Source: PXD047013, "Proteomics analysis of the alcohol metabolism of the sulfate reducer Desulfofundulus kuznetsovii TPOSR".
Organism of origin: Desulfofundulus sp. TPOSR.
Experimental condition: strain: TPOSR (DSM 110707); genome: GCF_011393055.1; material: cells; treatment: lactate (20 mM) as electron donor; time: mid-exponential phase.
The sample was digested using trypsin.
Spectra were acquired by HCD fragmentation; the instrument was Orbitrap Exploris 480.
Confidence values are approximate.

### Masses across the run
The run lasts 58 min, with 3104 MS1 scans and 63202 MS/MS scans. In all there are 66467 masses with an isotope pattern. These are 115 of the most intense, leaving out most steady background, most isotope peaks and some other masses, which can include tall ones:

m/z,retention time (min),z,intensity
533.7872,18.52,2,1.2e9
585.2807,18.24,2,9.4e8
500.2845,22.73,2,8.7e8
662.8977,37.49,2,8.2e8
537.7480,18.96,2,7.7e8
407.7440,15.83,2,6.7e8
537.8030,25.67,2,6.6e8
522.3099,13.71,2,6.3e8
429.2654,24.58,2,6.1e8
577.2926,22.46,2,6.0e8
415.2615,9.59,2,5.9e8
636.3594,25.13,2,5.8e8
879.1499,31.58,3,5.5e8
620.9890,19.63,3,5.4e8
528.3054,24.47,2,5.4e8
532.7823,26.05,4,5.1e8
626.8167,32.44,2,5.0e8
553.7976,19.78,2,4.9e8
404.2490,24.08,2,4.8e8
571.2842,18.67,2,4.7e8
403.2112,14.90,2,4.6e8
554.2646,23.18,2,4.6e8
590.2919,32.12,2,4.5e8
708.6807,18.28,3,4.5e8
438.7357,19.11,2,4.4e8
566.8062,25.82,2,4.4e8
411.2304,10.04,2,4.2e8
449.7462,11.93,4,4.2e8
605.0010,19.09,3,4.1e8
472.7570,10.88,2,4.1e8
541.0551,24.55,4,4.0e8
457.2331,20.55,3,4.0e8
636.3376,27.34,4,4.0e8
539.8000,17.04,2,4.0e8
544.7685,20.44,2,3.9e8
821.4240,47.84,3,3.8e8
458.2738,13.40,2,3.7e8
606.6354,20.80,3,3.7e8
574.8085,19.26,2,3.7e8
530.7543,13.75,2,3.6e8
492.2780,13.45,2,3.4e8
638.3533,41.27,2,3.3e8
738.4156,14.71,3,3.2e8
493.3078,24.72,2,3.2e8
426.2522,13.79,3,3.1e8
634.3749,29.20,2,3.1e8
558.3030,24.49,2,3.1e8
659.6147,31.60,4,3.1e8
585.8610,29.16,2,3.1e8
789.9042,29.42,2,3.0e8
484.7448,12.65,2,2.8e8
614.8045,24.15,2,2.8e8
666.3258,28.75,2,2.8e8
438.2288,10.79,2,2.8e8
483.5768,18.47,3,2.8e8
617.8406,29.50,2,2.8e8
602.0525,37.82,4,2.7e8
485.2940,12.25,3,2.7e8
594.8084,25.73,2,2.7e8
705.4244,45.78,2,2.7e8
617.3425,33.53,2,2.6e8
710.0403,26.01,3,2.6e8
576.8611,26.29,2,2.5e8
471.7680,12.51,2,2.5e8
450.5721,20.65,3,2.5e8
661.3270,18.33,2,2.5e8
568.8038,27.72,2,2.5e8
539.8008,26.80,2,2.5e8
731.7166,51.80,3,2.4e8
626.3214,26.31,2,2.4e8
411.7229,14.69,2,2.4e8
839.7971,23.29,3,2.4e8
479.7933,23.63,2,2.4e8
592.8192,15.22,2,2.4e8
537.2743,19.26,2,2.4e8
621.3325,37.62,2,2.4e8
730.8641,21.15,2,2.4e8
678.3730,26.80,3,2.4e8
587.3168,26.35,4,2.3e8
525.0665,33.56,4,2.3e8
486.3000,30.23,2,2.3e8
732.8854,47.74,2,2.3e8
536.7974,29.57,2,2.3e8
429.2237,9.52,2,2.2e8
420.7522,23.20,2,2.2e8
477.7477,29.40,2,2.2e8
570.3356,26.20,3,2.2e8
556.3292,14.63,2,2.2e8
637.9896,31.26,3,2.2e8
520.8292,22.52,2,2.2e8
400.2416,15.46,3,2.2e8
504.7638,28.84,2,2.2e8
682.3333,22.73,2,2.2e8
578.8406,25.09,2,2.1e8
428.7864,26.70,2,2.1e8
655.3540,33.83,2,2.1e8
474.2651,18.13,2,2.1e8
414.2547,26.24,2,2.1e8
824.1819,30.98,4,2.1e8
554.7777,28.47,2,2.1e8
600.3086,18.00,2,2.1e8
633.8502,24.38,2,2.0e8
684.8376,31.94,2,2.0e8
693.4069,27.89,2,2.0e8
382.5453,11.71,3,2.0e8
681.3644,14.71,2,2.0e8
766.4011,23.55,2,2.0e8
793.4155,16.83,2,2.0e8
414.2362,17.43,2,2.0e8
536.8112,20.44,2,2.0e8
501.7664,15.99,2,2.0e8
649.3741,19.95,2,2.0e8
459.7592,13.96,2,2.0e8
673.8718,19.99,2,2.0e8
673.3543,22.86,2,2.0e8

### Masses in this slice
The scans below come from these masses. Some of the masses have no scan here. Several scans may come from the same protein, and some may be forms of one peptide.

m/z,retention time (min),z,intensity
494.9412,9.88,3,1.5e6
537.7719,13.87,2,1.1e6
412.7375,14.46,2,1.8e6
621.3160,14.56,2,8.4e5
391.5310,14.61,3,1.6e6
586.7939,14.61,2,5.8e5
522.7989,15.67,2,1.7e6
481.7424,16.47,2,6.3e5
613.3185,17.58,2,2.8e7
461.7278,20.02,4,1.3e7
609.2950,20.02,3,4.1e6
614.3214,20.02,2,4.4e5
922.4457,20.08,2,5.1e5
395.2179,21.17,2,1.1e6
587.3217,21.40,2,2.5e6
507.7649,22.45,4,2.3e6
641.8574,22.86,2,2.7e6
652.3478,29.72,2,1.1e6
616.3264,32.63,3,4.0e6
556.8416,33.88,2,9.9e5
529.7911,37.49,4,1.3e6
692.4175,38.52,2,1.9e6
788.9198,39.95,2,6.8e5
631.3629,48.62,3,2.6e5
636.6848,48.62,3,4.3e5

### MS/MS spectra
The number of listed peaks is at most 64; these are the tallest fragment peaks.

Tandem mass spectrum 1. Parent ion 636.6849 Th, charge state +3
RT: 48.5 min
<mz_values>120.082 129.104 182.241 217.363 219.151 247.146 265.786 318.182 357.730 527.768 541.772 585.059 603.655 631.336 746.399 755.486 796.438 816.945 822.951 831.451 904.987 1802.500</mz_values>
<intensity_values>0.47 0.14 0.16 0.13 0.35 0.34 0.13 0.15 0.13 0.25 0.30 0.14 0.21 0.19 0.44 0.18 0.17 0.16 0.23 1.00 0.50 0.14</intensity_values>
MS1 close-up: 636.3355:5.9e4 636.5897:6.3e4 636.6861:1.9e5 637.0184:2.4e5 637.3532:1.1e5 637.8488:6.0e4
Peptide candidates:
- VFAVSVLAQEAPLSLIGR plus a calcium ion in place of two protons (+37.947 Da), site not determined | 40%
- none of these | 60%
From: NADH-FMN oxidoreductase RutF, flavin reductase (DIM6/NTAB) family (SAMN02745219_01641, A0A1M6G5Z1, Desulfofundulus thermosubterraneus), if the peptide is right
Assigned peaks: Imm-F (120.082), a2 (219.151), b2 (247.146), b3 (318.182), y14²⁺ (746.399), y7 (755.486), y16²⁺ (831.451), y17²⁺ (904.987)

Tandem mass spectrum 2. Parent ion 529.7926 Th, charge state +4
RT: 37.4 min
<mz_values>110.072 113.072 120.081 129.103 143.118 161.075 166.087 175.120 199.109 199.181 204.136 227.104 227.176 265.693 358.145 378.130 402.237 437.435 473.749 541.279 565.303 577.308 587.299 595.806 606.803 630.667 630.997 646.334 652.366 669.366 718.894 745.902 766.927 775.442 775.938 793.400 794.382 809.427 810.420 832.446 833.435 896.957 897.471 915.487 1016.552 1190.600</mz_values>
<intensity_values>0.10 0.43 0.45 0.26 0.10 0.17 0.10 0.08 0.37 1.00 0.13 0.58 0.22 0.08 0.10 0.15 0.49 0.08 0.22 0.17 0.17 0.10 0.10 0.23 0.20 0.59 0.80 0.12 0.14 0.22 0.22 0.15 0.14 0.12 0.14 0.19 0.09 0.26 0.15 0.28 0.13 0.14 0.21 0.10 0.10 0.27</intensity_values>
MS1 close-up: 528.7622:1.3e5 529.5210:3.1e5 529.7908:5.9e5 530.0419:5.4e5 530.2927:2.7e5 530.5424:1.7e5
Peptide candidates:
- LLPEMTKLPFHMLYPTGK | 99%
From: Quinate 5-dehydrogenase (SAMN02745219_02477, A0A1M6J0P5, Desulfofundulus thermosubterraneus)
Assigned peaks: Imm-H (110.072), Imm-F (120.081), y1-H2O (129.103), internal PT (199.109), a2 (199.181), y2 (204.136), internal PE (227.104), b2 (227.176), internal PEM (358.145), y4 (402.237), y8²⁺ (473.749), y5 (565.303), y10-NH3²⁺ (587.299), y10²⁺ (595.806), y16³⁺ (630.667), y16³⁺ M+1 (630.997), y13²⁺ (766.927), y7 (809.427), y14²⁺ (832.446), y15²⁺ (896.957), b15-H2O²⁺ (897.471), y10 (1190.600)

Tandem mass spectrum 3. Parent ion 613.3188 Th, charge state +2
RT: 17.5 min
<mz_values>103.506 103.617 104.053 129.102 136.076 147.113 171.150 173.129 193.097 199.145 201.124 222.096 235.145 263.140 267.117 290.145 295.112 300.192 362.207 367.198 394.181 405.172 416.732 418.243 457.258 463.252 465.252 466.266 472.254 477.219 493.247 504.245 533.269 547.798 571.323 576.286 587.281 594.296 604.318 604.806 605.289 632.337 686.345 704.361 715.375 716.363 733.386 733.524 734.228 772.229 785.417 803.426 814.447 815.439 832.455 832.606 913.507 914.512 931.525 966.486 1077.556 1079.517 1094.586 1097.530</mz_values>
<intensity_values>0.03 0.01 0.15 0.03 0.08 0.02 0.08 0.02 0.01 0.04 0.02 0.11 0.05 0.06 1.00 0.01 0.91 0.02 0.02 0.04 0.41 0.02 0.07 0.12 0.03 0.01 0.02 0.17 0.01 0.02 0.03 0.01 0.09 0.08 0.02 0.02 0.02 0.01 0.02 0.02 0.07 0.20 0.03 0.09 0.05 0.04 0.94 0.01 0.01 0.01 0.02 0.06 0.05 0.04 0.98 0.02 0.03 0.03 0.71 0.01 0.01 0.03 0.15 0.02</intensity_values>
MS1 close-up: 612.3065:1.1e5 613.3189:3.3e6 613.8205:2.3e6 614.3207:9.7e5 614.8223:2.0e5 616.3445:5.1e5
Peptide candidates:
- MYVVTVDRDK | 99%
From: Ferredoxin (GFC01_10400, A0A6N7ISX8, Desulfofundulus thermobenzoicus)
Assigned peaks: Imm-M (104.053), y1-H2O (129.102), Imm-Y (136.076), y1 (147.113), internal VV-CO (171.150), internal VT-CO (173.129), internal VV (199.145), internal VT (201.124), internal YV-CO (235.145), internal YV (263.140), a2 (267.117), b2 (295.112), internal VVT (300.192), internal YVV (362.207), y6²⁺ (367.198), b3 (394.181), y7²⁺ (416.732), y3 (418.243), y8-H2O²⁺ (457.258), a4 (465.252), y8²⁺ (466.266), internal TVDR (472.254), b4 (493.247), y4 (533.269), y9²⁺ (547.798), b5-H2O (576.286), b5 (594.296), p-H2O²⁺ (604.318), p-NH3²⁺ (604.806), y5 (632.337), y6-H2O (715.375), y6-NH3 (716.363), y6 (733.386), y7-H2O (814.447), y7 (832.455), y8-H2O (913.507), y8 (931.525), y9-NH3 (1077.556), b9 (1079.517), y9 (1094.586)

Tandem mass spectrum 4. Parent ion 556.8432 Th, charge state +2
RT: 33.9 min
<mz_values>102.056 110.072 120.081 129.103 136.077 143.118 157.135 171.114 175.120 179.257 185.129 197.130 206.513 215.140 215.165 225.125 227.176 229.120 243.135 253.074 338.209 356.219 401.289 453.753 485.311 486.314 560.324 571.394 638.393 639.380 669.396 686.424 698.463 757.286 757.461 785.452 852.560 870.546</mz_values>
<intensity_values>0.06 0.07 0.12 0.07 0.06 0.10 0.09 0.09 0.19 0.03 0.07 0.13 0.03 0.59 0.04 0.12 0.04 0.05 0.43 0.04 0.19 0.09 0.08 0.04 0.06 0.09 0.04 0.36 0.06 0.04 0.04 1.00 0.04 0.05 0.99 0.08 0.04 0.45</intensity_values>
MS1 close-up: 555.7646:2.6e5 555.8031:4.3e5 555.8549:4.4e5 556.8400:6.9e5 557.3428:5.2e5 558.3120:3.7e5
Peptide candidates:
- ELLAN(deam)GILIR | 99%
From: Histidinol-phosphate aminotransferase (hisC, A0A1M6IUU5, Desulfofundulus thermosubterraneus)
Assigned peaks: a1 (102.056), internal GI-CO (143.118), internal LA-CO (157.135), internal GI (171.114), y1 (175.120), internal LA (185.129), a2 (215.140), b2-H2O (225.125), internal LL (227.176), b2 (243.135), b3-H2O (338.209), b3 (356.219), y3 (401.289), y5 (571.394), y6-NH3 (669.396), y6 (686.424), y7 (757.461), y8 (870.546)

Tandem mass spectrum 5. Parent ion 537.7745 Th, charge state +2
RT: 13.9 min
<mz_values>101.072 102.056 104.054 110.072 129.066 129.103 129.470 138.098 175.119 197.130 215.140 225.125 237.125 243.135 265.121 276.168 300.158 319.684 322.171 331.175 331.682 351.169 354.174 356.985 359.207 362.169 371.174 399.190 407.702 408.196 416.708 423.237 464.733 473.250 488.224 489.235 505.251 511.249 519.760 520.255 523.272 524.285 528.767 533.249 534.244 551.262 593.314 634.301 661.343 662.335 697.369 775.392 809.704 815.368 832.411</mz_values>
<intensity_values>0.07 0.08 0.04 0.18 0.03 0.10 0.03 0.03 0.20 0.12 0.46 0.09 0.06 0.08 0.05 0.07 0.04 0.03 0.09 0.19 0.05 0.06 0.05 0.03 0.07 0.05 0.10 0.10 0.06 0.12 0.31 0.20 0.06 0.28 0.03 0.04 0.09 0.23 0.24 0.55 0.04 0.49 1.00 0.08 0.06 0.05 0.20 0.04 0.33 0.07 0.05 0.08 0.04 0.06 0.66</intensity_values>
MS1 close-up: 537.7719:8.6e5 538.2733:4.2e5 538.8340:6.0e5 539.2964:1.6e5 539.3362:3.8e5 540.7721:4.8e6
Peptide candidates:
- ELGNHTFTR | 99%
From: Histidinol-phosphate aminotransferase (hisC, A0A1M6IUU5, Desulfofundulus thermosubterraneus)
Assigned peaks: a1 (102.056), Imm-H (110.072), y1 (175.119), a2 (215.140), b2-H2O (225.125), b2 (243.135), y2 (276.168), b3 (300.158), y5-H2O²⁺ (322.171), y5²⁺ (331.175), y7-H2O²⁺ (407.702), y7-NH3²⁺ (408.196), y7²⁺ (416.708), y3 (423.237), y8-NH3²⁺ (464.733), y8²⁺ (473.250), y4 (524.285), p-H2O²⁺ (528.767), b5-H2O (533.249), b5 (551.262), b6-H2O (634.301), y5 (661.343), y6 (775.392), y7 (832.411)

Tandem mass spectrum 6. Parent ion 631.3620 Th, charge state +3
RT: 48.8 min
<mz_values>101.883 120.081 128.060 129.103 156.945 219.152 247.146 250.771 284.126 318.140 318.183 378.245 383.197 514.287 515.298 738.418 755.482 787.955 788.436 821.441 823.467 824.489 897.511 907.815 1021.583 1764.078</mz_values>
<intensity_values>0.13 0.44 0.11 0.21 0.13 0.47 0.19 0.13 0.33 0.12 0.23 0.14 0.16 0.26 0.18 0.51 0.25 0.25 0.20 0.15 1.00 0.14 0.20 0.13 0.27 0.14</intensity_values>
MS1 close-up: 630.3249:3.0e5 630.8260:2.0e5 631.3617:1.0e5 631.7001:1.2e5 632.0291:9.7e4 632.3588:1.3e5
Peptide candidates:
- VFAVSVLAQEAPLSLIGR, carrying a sodium ion in place of a proton (+21.982 Da) at an undetermined site | 40%
- none of these | 60%
From: NADH-FMN oxidoreductase RutF, flavin reductase (DIM6/NTAB) family (SAMN02745219_01641, A0A1M6G5Z1, Desulfofundulus thermosubterraneus), if the peptide is right
Assigned peaks: Imm-F (120.081), a2 (219.152), b2 (247.146), b3 (318.183), y7²⁺ (378.245), y14²⁺ (738.418), y7 (755.482), y15²⁺ (787.955), y16²⁺ (823.467)

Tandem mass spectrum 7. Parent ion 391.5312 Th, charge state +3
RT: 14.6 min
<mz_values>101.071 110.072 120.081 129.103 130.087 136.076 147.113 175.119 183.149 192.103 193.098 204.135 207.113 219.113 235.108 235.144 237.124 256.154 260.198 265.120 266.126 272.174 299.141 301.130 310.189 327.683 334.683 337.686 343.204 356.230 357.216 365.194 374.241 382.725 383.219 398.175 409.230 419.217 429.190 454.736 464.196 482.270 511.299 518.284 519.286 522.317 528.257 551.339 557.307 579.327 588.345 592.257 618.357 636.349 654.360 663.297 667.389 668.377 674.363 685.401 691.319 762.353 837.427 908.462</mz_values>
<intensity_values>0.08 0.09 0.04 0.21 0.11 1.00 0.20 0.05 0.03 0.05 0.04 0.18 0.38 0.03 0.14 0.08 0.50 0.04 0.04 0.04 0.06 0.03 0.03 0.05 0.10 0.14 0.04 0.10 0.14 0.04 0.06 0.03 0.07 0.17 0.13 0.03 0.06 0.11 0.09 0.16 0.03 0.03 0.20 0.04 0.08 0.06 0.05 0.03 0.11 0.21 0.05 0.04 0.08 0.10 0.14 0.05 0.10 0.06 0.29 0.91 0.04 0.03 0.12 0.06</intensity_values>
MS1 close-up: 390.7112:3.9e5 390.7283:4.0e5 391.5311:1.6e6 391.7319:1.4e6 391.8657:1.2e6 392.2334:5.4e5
Peptide candidates:
- TYAYYHQVK | 99%
From: NADH-FMN oxidoreductase RutF, flavin reductase (DIM6/NTAB) family (SAMN02745219_01641, A0A1M6G5Z1, Desulfofundulus thermosubterraneus)
Assigned peaks: Imm-Q (101.071), Imm-H (110.072), y1-H2O (129.103), y1-NH3 (130.087), Imm-Y (136.076), y1 (147.113), internal YA-CO (207.113), internal YA (235.108), a2 (237.124), y4²⁺ (256.154), b2 (265.120), internal HQ (266.126), internal YH (301.130), y5²⁺ (337.686), y3-H2O (356.230), y3-NH3 (357.216), internal HQV (365.194), y3 (374.241), internal YAY (398.175), y6²⁺ (419.217), internal YHQ (429.190), y7²⁺ (454.736), internal YYH (464.196), y4 (511.299), internal YHQV (528.257), y5 (674.363), y6 (837.427), y7 (908.462)

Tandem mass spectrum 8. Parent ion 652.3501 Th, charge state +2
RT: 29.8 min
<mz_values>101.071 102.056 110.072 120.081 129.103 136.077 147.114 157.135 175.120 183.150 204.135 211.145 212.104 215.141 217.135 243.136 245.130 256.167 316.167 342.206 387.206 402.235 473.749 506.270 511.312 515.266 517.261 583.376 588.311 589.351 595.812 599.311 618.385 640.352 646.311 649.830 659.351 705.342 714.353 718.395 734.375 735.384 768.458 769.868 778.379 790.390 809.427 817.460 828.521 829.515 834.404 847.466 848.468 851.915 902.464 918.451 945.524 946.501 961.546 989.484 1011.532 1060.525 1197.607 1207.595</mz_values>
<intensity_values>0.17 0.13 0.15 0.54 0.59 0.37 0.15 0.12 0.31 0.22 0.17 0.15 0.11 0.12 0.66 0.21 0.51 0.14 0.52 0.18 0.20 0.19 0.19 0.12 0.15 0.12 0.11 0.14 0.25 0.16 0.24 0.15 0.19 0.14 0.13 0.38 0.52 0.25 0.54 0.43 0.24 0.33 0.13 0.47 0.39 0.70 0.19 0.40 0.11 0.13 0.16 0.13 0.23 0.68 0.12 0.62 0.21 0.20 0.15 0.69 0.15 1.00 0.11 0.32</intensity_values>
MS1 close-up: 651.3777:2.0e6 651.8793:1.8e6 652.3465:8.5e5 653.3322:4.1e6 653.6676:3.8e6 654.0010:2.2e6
Compared with scan 2, this peptide measures about 812.46 Da lighter. Shared peaks include that scan's y2, y4, y7, y8²⁺ and y10²⁺.
Peptide candidates:
- LPFHMLYPTGK | 90%
From: Quinate 5-dehydrogenase (SAMN02745219_02477, A0A1M6J0P5, Desulfofundulus thermosubterraneus)
Assigned peaks: Imm-H (110.072), Imm-F (120.081), y1-H2O (129.103), Imm-Y (136.077), y1 (147.114), a2 (183.150), y2 (204.135), b2 (211.145), y4 (402.235), y8²⁺ (473.749), y10²⁺ (595.812), y7 (809.427), b7 (902.464)
Apparently also in the isolation window: ASAEQVEAVIMR/2 at m/z 652.34, with y1 (175.120), y5 (589.351), y6 (718.395), y7 (817.460), y8 (945.524)

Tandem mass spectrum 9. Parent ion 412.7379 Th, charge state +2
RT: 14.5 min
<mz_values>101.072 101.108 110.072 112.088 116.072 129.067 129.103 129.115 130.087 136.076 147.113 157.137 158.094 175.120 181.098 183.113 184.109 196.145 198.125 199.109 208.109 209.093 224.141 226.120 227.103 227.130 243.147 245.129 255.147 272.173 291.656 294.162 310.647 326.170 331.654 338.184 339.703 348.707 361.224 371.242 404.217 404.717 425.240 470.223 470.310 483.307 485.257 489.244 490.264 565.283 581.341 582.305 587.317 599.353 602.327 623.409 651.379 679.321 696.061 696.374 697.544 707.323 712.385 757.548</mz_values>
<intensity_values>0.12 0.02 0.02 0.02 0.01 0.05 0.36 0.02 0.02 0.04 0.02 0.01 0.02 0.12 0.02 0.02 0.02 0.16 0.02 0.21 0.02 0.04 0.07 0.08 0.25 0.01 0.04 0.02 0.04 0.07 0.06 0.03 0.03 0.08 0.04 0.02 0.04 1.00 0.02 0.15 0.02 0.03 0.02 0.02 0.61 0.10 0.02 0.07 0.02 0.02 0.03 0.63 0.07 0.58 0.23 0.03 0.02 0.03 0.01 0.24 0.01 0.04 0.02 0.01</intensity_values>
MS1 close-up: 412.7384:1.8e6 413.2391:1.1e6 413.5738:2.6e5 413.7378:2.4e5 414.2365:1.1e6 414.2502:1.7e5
Peptide candidates:
- GAPEVVPR | 99%
From: ADP-ribosyl-[dinitrogen reductase] hydrolase (SAMN02745219_01424, A0A1M6FAJ8, Desulfofundulus thermosubterraneus)
Assigned peaks: a2 (101.072), Imm-R-NH3 (112.088), b2 (129.067), Imm-R (129.115), y1-NH3 (158.094), y1 (175.120), a3 (198.125), internal PE-CO (199.109), b3-H2O (208.109), internal PE-H2O (209.093), b3 (226.120), internal PE (227.103), y2-NH3 (255.147), y2 (272.173), internal PEV (326.170), y6-H2O²⁺ (339.703), y6²⁺ (348.707), y3 (371.242), internal PEVV (425.240), y4 (470.310), y5-H2O (581.341), y5 (599.353)

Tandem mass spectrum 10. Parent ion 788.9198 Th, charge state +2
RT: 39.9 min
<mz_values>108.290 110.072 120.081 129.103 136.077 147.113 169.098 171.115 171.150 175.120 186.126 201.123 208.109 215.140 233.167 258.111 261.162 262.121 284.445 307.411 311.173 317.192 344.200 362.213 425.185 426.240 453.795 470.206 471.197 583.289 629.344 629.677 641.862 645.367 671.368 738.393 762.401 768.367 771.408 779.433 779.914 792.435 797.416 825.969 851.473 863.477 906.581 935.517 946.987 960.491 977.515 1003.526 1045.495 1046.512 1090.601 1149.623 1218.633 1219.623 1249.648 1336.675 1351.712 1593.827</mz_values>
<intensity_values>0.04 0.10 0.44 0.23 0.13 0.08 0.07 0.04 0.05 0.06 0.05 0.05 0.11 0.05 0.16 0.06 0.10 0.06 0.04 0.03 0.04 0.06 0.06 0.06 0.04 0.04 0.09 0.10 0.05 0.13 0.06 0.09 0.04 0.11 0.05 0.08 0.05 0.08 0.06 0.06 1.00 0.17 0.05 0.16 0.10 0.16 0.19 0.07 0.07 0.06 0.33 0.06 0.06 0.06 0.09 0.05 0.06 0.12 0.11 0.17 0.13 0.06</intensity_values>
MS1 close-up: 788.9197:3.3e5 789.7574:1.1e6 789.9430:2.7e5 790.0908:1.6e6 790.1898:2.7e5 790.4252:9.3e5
Peptide candidates:
- QPFNLNAFSQLAAR | 99%
From: Histidinol-phosphate aminotransferase (hisC, A0A1M6IUU5, Desulfofundulus thermosubterraneus)
Assigned peaks: Imm-F (120.081), y1 (175.120), b2-H2O (208.109), internal FN (262.121), y3 (317.192), b4-NH3 (470.206), b5-NH3 (583.289), y6 (645.367), b7-NH3 (768.367), p-H2O²⁺ (779.914), y7 (792.435), y8 (863.477), y9-NH3 (960.491), y9 (977.515), y10 (1090.601), y12 (1351.712)

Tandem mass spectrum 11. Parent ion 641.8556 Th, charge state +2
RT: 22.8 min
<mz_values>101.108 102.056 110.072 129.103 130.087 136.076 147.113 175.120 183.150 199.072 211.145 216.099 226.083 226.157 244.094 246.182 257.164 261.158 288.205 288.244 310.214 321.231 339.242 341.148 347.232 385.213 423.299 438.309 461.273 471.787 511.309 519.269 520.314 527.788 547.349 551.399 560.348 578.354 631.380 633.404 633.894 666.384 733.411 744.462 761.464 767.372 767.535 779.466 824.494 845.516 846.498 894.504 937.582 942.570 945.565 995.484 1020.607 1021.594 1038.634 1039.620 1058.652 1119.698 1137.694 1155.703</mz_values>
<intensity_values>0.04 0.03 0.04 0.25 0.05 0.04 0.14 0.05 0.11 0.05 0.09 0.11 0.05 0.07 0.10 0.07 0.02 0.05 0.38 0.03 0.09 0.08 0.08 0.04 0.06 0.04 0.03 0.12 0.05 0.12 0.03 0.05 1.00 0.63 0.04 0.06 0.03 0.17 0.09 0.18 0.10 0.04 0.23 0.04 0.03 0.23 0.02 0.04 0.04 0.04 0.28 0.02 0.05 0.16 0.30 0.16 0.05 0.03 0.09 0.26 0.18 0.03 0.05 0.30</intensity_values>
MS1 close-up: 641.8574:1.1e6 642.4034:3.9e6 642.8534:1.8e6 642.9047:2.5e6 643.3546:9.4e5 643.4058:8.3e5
Peptide candidates:
- NEPPTIAVSINK | 99%
From: NADH-FMN oxidoreductase RutF, flavin reductase (DIM6/NTAB) family (SAMN02745219_01641, A0A1M6G5Z1, Desulfofundulus thermosubterraneus)
Assigned peaks: Imm-K (101.108), Imm-E (102.056), y1-H2O (129.103), y1-NH3 (130.087), y1 (147.113), a2 (216.099), b2-H2O (226.083), b2 (244.094), y2 (261.158), b3 (341.148), y4 (461.273), y9²⁺ (471.787), y10-H2O²⁺ (511.309), y10²⁺ (520.314), y5 (560.348), y6 (631.380), y7 (744.462), y8 (845.516), y9 (942.570), y10 (1039.620)

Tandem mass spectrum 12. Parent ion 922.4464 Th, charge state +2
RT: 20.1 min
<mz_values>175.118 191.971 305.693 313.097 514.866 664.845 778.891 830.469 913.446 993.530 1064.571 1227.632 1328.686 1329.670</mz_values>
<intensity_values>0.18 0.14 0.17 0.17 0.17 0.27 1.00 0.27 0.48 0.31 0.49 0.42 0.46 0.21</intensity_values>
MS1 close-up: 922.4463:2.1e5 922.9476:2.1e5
Peptide candidates:
- EGTPMTYAYYHQVKR | 99%
From: NADH-FMN oxidoreductase RutF, flavin reductase (DIM6/NTAB) family (SAMN02745219_01641, A0A1M6G5Z1, Desulfofundulus thermosubterraneus)
Assigned peaks: y1 (175.118), y10²⁺ (664.845), y12²⁺ (778.891), y6 (830.469), p-H2O²⁺ (913.446), y7 (993.530), y8 (1064.571), y9 (1227.632), y10 (1328.686)

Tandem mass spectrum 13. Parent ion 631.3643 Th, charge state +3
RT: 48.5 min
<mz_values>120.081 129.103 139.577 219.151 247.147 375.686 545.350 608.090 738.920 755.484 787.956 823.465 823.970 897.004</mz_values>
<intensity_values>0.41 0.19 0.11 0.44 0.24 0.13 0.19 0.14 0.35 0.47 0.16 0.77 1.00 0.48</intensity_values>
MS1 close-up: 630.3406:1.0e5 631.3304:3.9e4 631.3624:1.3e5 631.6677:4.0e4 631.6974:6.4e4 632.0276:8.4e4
Peptide candidates:
- VFAVSVLAQEAPLSLIGR + a sodium ion in place of a proton (+21.982 Da) (site open) | 40%
- none of these | 60%
From: NADH-FMN oxidoreductase RutF, flavin reductase (DIM6/NTAB) family (SAMN02745219_01641, A0A1M6G5Z1, Desulfofundulus thermosubterraneus), if the peptide is right
Assigned peaks: Imm-F (120.081), a2 (219.151), b2 (247.147), y5 (545.350), y7 (755.484), y15²⁺ (787.956), y16²⁺ (823.465), y16²⁺ M+1 (823.970), y17²⁺ (897.004)

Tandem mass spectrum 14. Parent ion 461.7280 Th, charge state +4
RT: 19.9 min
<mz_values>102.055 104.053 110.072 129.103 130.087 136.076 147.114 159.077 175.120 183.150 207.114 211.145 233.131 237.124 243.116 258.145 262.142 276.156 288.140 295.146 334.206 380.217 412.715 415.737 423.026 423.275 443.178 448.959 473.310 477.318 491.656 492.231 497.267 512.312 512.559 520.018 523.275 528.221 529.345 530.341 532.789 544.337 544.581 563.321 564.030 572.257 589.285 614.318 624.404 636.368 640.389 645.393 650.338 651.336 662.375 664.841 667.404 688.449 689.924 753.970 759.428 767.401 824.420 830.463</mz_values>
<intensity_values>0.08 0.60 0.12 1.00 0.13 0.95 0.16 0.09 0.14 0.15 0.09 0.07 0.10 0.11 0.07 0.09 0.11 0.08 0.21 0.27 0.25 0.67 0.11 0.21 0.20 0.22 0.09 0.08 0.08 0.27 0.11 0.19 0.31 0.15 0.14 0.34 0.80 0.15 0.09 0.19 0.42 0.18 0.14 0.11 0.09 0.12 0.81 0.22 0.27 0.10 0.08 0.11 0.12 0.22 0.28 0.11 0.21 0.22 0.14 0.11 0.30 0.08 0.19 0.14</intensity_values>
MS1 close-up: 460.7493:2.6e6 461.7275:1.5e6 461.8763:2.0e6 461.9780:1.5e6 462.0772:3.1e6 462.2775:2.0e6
Same neutral mass as scan 12, in a different charge state and at about the same time. Recurring here: that scan's y1, y6 and y10²⁺.
Peptide candidates:
- EGTPMTYAYYHQVKR | 99%
From: NADH-FMN oxidoreductase RutF, flavin reductase (DIM6/NTAB) family (SAMN02745219_01641, A0A1M6G5Z1, Desulfofundulus thermosubterraneus)
Assigned peaks: a1 (102.055), Imm-M (104.053), Imm-H (110.072), Imm-Y (136.076), a2 (159.077), y1 (175.120), y5²⁺ (334.206), y6²⁺ (415.737), y7²⁺ (497.267), y4 (530.341), y8²⁺ (532.789), y9²⁺ (614.318), y10²⁺ (664.841), y5 (667.404), y6 (830.463)

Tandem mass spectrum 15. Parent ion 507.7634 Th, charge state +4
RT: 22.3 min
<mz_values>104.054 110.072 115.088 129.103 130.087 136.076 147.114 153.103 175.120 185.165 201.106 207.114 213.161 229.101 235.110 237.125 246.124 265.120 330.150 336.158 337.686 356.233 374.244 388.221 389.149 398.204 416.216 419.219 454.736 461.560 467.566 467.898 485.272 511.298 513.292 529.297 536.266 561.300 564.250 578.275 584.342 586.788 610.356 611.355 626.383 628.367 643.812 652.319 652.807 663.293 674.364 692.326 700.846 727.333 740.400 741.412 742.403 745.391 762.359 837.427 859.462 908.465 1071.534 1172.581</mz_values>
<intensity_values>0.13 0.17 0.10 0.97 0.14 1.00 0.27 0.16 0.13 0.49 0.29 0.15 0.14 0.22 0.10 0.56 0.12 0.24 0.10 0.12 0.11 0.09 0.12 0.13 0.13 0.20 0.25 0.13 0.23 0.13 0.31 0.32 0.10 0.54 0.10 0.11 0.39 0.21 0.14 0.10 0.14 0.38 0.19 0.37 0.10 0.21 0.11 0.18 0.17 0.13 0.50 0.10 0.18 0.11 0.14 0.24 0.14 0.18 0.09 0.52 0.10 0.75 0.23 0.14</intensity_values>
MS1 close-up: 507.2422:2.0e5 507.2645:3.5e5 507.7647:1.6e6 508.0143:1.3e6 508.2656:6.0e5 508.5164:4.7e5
Relative to scan 7, this peptide measures about 855.45 Da heavier. The peaks in common include scan 7's y3, y4, y5, y5²⁺, y6, y6²⁺, y7 and y7²⁺.
Peptide candidates:
- VLKEGTPMTYAYYHQVK | 99%
From: a variant or close relative of NADH-FMN oxidoreductase RutF, flavin reductase (DIM6/NTAB) family (SAMN02745219_01641, A0A1M6G5Z1, Desulfofundulus thermosubterraneus)
Assigned peaks: Imm-M (104.054), Imm-H (110.072), y1-H2O (129.103), y1-NH3 (130.087), Imm-Y (136.076), y1 (147.114), a2 (185.165), internal PM-CO (201.106), internal YA-CO (207.114), b2 (213.161), internal PM (229.101), internal YA (235.110), internal TY-CO (237.125), internal TY (265.120), internal TPM (330.150), internal TYA (336.158), y5²⁺ (337.686), y3-H2O (356.233), y3 (374.244), internal KEGT (416.216), y6²⁺ (419.219), y7²⁺ (454.736), y11³⁺ (467.566), y11³⁺ M+1 (467.898), y4 (511.298), y8²⁺ (536.266), internal PMTYA (564.250), y9-NH3²⁺ (578.275), y9²⁺ (586.788), b6-H2O (610.356), b6 (628.367), y10-NH3²⁺ (643.812), y10²⁺ (652.319), y5 (674.364), y11-NH3²⁺ (692.326), y11²⁺ (700.846), y6 (837.427), y7 (908.465), y8 (1071.534), y9 (1172.581)

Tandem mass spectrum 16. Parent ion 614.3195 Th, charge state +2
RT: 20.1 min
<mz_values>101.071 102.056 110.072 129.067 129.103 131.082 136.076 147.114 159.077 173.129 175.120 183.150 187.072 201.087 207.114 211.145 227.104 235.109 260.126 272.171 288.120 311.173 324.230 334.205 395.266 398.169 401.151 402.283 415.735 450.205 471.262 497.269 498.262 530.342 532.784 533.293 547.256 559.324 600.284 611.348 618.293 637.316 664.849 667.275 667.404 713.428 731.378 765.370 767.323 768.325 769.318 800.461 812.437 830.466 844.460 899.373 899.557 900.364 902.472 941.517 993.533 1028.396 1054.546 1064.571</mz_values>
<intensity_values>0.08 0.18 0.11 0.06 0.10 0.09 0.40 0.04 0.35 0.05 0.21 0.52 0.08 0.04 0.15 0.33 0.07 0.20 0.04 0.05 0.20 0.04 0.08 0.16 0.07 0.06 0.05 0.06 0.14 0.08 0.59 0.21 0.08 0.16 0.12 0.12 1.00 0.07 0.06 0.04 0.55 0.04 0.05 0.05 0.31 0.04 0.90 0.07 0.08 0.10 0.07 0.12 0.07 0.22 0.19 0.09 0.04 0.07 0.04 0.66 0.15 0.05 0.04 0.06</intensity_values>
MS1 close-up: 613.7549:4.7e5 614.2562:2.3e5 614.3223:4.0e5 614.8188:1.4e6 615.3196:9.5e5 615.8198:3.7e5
Against scan 12, this peptide measures about 616.25 Da lighter. Recurring here: scan 12's y1, y6, y7 and y8.
Peptide candidates:
- YAYYHQVKR | 99%
From: NADH-FMN oxidoreductase RutF, flavin reductase (DIM6/NTAB) family (SAMN02745219_01641, A0A1M6G5Z1, Desulfofundulus thermosubterraneus)
Assigned peaks: Imm-Q (101.071), Imm-H (110.072), Imm-Y (136.076), y1 (175.120), a2 (207.114), b2 (235.109), y5²⁺ (334.205), b3 (398.169), y3 (402.283), y6²⁺ (415.735), y7²⁺ (497.269), y4 (530.342), y8²⁺ (532.784), y5 (667.404), y6 (830.466), y7 (993.533), y8 (1064.571)

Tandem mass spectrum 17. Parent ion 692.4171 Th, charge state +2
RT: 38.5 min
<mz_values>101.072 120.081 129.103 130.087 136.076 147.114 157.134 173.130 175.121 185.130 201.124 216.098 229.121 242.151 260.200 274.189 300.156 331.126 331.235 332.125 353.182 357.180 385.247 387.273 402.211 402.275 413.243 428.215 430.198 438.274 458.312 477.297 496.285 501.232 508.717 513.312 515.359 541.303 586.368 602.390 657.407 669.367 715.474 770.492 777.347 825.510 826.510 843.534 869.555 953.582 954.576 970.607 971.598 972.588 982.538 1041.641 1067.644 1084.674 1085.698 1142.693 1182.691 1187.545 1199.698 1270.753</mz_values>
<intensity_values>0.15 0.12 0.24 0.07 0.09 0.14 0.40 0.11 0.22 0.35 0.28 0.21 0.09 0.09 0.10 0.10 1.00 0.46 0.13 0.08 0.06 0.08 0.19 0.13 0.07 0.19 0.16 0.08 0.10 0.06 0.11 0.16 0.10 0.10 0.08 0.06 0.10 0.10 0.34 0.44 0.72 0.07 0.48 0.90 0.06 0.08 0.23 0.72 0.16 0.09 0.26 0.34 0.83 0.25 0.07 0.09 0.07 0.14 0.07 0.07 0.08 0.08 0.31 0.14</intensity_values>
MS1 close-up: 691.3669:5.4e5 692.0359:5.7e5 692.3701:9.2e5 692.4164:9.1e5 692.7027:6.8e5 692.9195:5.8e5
Peptide candidates:
- LADLQQLSLAALK | 99%
From: DUF106 domain-containing protein (SAMN02745219_00145, A0A1M6AH47, Desulfofundulus thermosubterraneus)
Assigned peaks: Imm-Q (101.072), y1-H2O (129.103), y1-NH3 (130.087), y1 (147.114), a2 (157.134), internal LS-CO (173.130), b2 (185.130), internal LS (201.124), internal DL (229.121), internal LQ (242.151), y2 (260.200), b3 (300.156), y3 (331.235), internal DLQ (357.180), y4-NH3 (385.247), y4 (402.275), b4 (413.243), internal ADLQ (428.215), y9-H2O²⁺ (477.297), y5 (515.359), b5 (541.303), y6 (602.390), b6 (669.367), y7 (715.474), y8-H2O (825.510), y8-NH3 (826.510), y8 (843.534), y9-H2O (953.582), y9-NH3 (954.576), y9 (971.598), y10-NH3 (1067.644), y10 (1084.674), y11-NH3 (1182.691), y11 (1199.698), y12 (1270.753)
Apparently also in the isolation window: TNDVAGDGTTTATVLAQAIVR/3 at m/z 692.04, with y1 (175.121), b2 (216.098), y2 (274.189), b3 (331.126), y3 (387.273), b4 (430.198), y4 (458.312), b5 (501.232), y5 (586.368), y6 (657.407), y7 (770.492), y9 (970.607), y10 (1041.641), y11 (1142.693)

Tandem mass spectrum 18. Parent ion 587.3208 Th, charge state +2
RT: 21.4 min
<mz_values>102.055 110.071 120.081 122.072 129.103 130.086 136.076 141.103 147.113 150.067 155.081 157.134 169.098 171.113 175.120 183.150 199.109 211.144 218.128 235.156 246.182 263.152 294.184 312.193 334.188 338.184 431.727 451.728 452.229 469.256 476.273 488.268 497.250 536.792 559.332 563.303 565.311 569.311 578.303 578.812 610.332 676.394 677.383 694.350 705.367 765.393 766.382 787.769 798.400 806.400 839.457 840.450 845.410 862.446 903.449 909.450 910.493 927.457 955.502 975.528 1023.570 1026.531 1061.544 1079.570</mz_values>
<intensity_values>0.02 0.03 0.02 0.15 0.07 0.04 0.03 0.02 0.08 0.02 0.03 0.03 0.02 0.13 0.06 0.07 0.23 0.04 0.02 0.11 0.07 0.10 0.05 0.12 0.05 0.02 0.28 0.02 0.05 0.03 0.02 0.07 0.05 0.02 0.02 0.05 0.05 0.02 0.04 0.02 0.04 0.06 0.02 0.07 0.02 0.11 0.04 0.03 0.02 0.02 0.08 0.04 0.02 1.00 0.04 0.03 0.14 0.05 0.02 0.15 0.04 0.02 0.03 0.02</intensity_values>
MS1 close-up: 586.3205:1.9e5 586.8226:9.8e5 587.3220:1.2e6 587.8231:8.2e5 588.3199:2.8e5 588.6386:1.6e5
Peptide candidates:
- TPLPAEQVYR | 99%
From: Histidinol-phosphate aminotransferase (hisC, A0A1M6IUU5, Desulfofundulus thermosubterraneus)
Assigned peaks: Imm-E (102.055), Imm-Y (136.076), internal PA-CO (141.103), internal PA (169.098), a2 (171.113), y1 (175.120), internal PL-CO (183.150), b2 (199.109), internal PL (211.144), b3-H2O (294.184), b3 (312.193), y2 (338.184), y7²⁺ (431.727), y8²⁺ (488.268), y9²⁺ (536.792), y4 (565.311), y5 (694.350), y6 (765.393), y7 (862.446), y8 (975.528)

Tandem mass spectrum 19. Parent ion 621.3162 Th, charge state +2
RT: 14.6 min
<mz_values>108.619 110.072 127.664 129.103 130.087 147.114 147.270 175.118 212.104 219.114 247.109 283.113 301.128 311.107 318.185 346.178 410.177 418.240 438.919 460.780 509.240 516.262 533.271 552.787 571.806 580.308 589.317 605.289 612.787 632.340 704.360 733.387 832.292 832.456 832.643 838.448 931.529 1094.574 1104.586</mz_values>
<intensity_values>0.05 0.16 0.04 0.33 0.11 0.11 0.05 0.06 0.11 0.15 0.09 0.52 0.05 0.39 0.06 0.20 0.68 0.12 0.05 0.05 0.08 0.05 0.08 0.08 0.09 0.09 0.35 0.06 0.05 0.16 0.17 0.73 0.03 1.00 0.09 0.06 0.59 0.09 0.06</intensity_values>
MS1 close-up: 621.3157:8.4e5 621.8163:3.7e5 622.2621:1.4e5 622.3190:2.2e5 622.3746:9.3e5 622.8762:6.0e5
Relative to scan 3, the neutral mass is about 15.99 Da heavier. Shared peaks include that scan's y1, y3, y4, y5, y6, y7, y8 and y9. Shifted by that mass: scan 3's b2 to 311.107, b3 to 410.177, b4 to 509.240.
Peptide candidates:
- M(ox)YVVTVDRDK | 99%
From: Ferredoxin (GFC01_10400, A0A6N7ISX8, Desulfofundulus thermobenzoicus)
Assigned peaks: y1-H2O (129.103), y1-NH3 (130.087), y1 (147.114), b2-CH4SO (247.109), a2 (283.113), b2 (311.107), b3-CH4SO (346.178), b3 (410.177), y3 (418.240), b4 (509.240), y4 (533.271), p-CH4SO²⁺ (589.317), y5 (632.340), y6 (733.387), y7 (832.456), y8 (931.529), y9 (1094.574)

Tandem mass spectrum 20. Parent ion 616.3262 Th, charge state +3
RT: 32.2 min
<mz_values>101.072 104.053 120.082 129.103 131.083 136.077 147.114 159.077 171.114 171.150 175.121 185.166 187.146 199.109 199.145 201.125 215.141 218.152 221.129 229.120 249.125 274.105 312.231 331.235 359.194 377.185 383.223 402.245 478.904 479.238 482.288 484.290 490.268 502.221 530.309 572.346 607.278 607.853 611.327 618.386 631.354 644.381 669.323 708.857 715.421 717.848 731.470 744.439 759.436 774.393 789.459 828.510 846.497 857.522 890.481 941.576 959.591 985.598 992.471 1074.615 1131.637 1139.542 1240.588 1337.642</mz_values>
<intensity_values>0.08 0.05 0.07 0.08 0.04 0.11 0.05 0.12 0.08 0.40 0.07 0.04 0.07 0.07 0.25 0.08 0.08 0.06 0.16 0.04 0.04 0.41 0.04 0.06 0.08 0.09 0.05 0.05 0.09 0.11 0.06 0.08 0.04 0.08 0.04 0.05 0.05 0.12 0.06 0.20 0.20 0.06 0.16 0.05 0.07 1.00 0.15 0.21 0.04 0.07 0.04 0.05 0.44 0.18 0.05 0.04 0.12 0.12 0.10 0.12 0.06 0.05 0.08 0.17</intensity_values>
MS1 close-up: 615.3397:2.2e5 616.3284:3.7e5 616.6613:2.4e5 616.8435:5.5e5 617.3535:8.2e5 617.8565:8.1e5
Peptide candidates:
- VVITPPTFSMYEVHAR | 99%
From: Histidinol-phosphate aminotransferase (hisC, A0A1M6IUU5, Desulfofundulus thermosubterraneus)
Assigned peaks: Imm-M (104.053), Imm-F (120.082), Imm-Y (136.077), a2 (171.150), y1 (175.121), b2 (199.145), b3 (312.231), y3 (383.223), y4 (482.288), y5 (611.327), y11²⁺ (669.323), y12²⁺ (717.848), y6 (774.393), y8 (992.471), y9 (1139.542), y10 (1240.588), y11 (1337.642)

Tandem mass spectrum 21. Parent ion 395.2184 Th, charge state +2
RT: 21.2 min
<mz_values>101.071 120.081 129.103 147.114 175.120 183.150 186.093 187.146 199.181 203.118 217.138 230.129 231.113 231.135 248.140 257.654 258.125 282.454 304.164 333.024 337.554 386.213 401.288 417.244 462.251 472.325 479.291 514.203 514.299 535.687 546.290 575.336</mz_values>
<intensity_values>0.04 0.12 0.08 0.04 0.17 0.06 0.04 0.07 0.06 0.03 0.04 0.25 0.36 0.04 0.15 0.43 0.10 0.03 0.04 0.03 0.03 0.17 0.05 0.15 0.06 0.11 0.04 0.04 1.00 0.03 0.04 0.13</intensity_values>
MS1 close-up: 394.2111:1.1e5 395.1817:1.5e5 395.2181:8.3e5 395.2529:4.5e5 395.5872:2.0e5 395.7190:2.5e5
Peptide candidates: not identified

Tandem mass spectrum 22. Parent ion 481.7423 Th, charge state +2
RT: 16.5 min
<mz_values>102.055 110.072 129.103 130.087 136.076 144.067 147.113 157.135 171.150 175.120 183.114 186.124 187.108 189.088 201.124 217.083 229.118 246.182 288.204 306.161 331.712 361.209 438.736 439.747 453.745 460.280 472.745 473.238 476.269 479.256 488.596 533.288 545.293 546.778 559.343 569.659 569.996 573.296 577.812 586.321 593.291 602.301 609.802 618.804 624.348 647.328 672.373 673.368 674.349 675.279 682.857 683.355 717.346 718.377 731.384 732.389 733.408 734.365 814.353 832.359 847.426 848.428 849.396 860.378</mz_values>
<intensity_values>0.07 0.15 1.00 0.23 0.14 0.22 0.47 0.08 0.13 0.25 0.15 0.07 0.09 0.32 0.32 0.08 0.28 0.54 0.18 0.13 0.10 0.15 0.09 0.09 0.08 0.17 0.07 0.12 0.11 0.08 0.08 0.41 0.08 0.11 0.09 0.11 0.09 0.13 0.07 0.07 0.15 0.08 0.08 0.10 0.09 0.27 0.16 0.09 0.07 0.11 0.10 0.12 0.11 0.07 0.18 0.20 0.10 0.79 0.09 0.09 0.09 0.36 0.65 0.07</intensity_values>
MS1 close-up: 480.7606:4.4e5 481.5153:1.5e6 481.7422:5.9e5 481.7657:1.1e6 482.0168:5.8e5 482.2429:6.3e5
Peptide candidates:
- LDSNGGLMR | 99%
From: ADP-ribosyl-[dinitrogen reductase] hydrolase (SAMN02745219_01424, A0A1M6FAJ8, Desulfofundulus thermosubterraneus)
Assigned peaks: y1 (175.120), a2 (201.124), b2 (229.118), y2 (306.161), y4 (476.269), y5 (533.288), y6 (647.328), y7-NH3 (717.346), y7 (734.365), y8-NH3 (832.359), y8 (849.396)

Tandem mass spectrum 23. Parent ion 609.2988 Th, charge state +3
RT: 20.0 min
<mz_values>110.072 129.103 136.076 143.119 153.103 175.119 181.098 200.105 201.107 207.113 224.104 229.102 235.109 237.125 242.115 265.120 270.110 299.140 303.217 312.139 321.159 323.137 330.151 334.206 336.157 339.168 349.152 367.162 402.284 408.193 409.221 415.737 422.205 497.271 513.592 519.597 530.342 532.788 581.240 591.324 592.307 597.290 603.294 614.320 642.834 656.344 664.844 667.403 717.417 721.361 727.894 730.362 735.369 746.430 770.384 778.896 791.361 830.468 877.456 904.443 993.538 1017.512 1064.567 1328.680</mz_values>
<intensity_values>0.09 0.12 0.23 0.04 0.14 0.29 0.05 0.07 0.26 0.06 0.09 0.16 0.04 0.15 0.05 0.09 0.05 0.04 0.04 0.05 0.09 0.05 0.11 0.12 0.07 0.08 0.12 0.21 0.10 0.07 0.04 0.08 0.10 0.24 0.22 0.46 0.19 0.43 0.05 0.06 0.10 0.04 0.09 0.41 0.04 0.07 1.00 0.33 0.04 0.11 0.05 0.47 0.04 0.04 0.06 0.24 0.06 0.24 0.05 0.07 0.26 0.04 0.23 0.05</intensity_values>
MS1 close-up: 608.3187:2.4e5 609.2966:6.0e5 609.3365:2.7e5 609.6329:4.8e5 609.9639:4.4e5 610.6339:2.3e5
Relative to scan 12, this peptide measures about 18.00 Da lighter. Shared peaks include that scan's y1, y6, y7, y8, y10, y10²⁺ and y12²⁺.
Peptide candidates:
- (pyro)-EGTPMTYAYYHQVKR | 75%
- none of these | 25%
From: NADH-FMN oxidoreductase RutF, flavin reductase (DIM6/NTAB) family (SAMN02745219_01641, A0A1M6G5Z1, Desulfofundulus thermosubterraneus), if the peptide is right
Assigned peaks: Imm-H (110.072), Imm-Y (136.076), y1 (175.119), internal PM-CO (201.107), internal YA-CO (207.113), internal PM (229.102), internal YA (235.109), internal TY-CO (237.125), a3 (242.115), internal TY (265.120), b3 (270.110), y2 (303.217), internal TPM-H2O (312.139), internal TPM (330.151), y5²⁺ (334.206), internal TYA (336.157), a4 (339.168), b4-H2O (349.152), b4 (367.162), y3 (402.284), y6²⁺ (415.737), y7²⁺ (497.271), y12³⁺ (519.597), y4 (530.342), y8²⁺ (532.788), b6-H2O (581.240), p-H2O³⁺ (603.294), y9²⁺ (614.320), y10²⁺ (664.844), y5 (667.403), y11-H2O²⁺ (721.361), y11²⁺ (730.362), y12-NH3²⁺ (770.384), y12²⁺ (778.896), y6 (830.468), y7 (993.538), y8 (1064.567), y10 (1328.680)

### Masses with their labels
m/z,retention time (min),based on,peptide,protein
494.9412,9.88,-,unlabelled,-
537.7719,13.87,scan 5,ELGNHTFTR,hisC
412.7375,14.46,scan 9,GAPEVVPR,ADP-ribosyl-[dinitrogen reductase] hydrolase (A0A1M6FAJ8)
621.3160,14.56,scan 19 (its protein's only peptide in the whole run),M(ox)YVVTVDRDK,Ferredoxin (A0A6N7ISX8) (rests on one peptide)
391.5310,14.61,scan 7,TYAYYHQVK,"NADH-FMN oxidoreductase RutF, flavin reductase (DIM6/NTAB) family (A0A1M6G5Z1)"
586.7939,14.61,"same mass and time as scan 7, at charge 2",TYAYYHQVK,"NADH-FMN oxidoreductase RutF, flavin reductase (DIM6/NTAB) family (A0A1M6G5Z1)"
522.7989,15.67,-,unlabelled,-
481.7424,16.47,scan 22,LDSNGGLMR,ADP-ribosyl-[dinitrogen reductase] hydrolase (A0A1M6FAJ8)
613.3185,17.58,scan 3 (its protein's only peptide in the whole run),MYVVTVDRDK,Ferredoxin (A0A6N7ISX8) (rests on one peptide)
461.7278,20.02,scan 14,EGTPMTYAYYHQVKR,"NADH-FMN oxidoreductase RutF, flavin reductase (DIM6/NTAB) family (A0A1M6G5Z1)"
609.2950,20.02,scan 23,(pyro)-EGTPMTYAYYHQVKR (uncertain),"NADH-FMN oxidoreductase RutF, flavin reductase (DIM6/NTAB) family (A0A1M6G5Z1), if the peptide is right"
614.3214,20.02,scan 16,YAYYHQVKR,"NADH-FMN oxidoreductase RutF, flavin reductase (DIM6/NTAB) family (A0A1M6G5Z1)"
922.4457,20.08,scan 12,EGTPMTYAYYHQVKR,"NADH-FMN oxidoreductase RutF, flavin reductase (DIM6/NTAB) family (A0A1M6G5Z1)"
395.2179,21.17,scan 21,unlabelled,-
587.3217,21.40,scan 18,TPLPAEQVYR,hisC
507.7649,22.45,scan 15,VLKEGTPMTYAYYHQVK,"a variant or close relative of NADH-FMN oxidoreductase RutF, flavin reductase (DIM6/NTAB) family (A0A1M6G5Z1)"
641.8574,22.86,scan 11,NEPPTIAVSINK,"NADH-FMN oxidoreductase RutF, flavin reductase (DIM6/NTAB) family (A0A1M6G5Z1)"
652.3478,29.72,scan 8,LPFHMLYPTGK,Quinate 5-dehydrogenase (A0A1M6J0P5)
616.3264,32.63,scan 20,VVITPPTFSMYEVHAR,hisC
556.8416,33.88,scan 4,ELLAN(deam)GILIR,hisC
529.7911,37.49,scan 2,LLPEMTKLPFHMLYPTGK,Quinate 5-dehydrogenase (A0A1M6J0P5)
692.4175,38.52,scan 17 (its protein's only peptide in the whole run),LADLQQLSLAALK,DUF106 domain-containing protein (A0A1M6AH47) (rests on one peptide)
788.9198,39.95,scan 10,QPFNLNAFSQLAAR,hisC
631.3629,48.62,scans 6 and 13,"VFAVSVLAQEAPLSLIGR plus a sodium ion in place of a proton (+21.982 Da), site not determined (only a guess)","NADH-FMN oxidoreductase RutF, flavin reductase (DIM6/NTAB) family (A0A1M6G5Z1), if the peptide is right"
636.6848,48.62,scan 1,"VFAVSVLAQEAPLSLIGR, carrying a calcium ion in place of two protons (+37.947 Da) at an undetermined site (only a guess)","NADH-FMN oxidoreductase RutF, flavin reductase (DIM6/NTAB) family (A0A1M6G5Z1), if the peptide is right"

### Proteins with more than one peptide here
- Scans 2 and 8: 2 peptides of Quinate 5-dehydrogenase (SAMN02745219_02477, A0A1M6J0P5, Desulfofundulus thermosubterraneus). These scans cover residues 169-186 of its 303 residues.
- Scans 4, 5, 10, 18 and 20: 5 peptides of Histidinol-phosphate aminotransferase (hisC, A0A1M6IUU5, Desulfofundulus thermosubterraneus). These scans cover residues 52-60, 107-122, 244-257 and 304-323 of its 357 residues.
- Scans 7, 11, 12, 14, 15 and 16: 5 peptides of NADH-FMN oxidoreductase RutF, flavin reductase (DIM6/NTAB) family (SAMN02745219_01641, A0A1M6G5Z1, Desulfofundulus thermosubterraneus) or of its close relatives. Scans 1, 6, 13 and 23 may belong here too.
- Scans 9 and 22: 2 peptides of ADP-ribosyl-[dinitrogen reductase] hydrolase (SAMN02745219_01424, A0A1M6FAJ8, Desulfofundulus thermosubterraneus). These scans cover residues 124-132 and 222-229 of its 326 residues.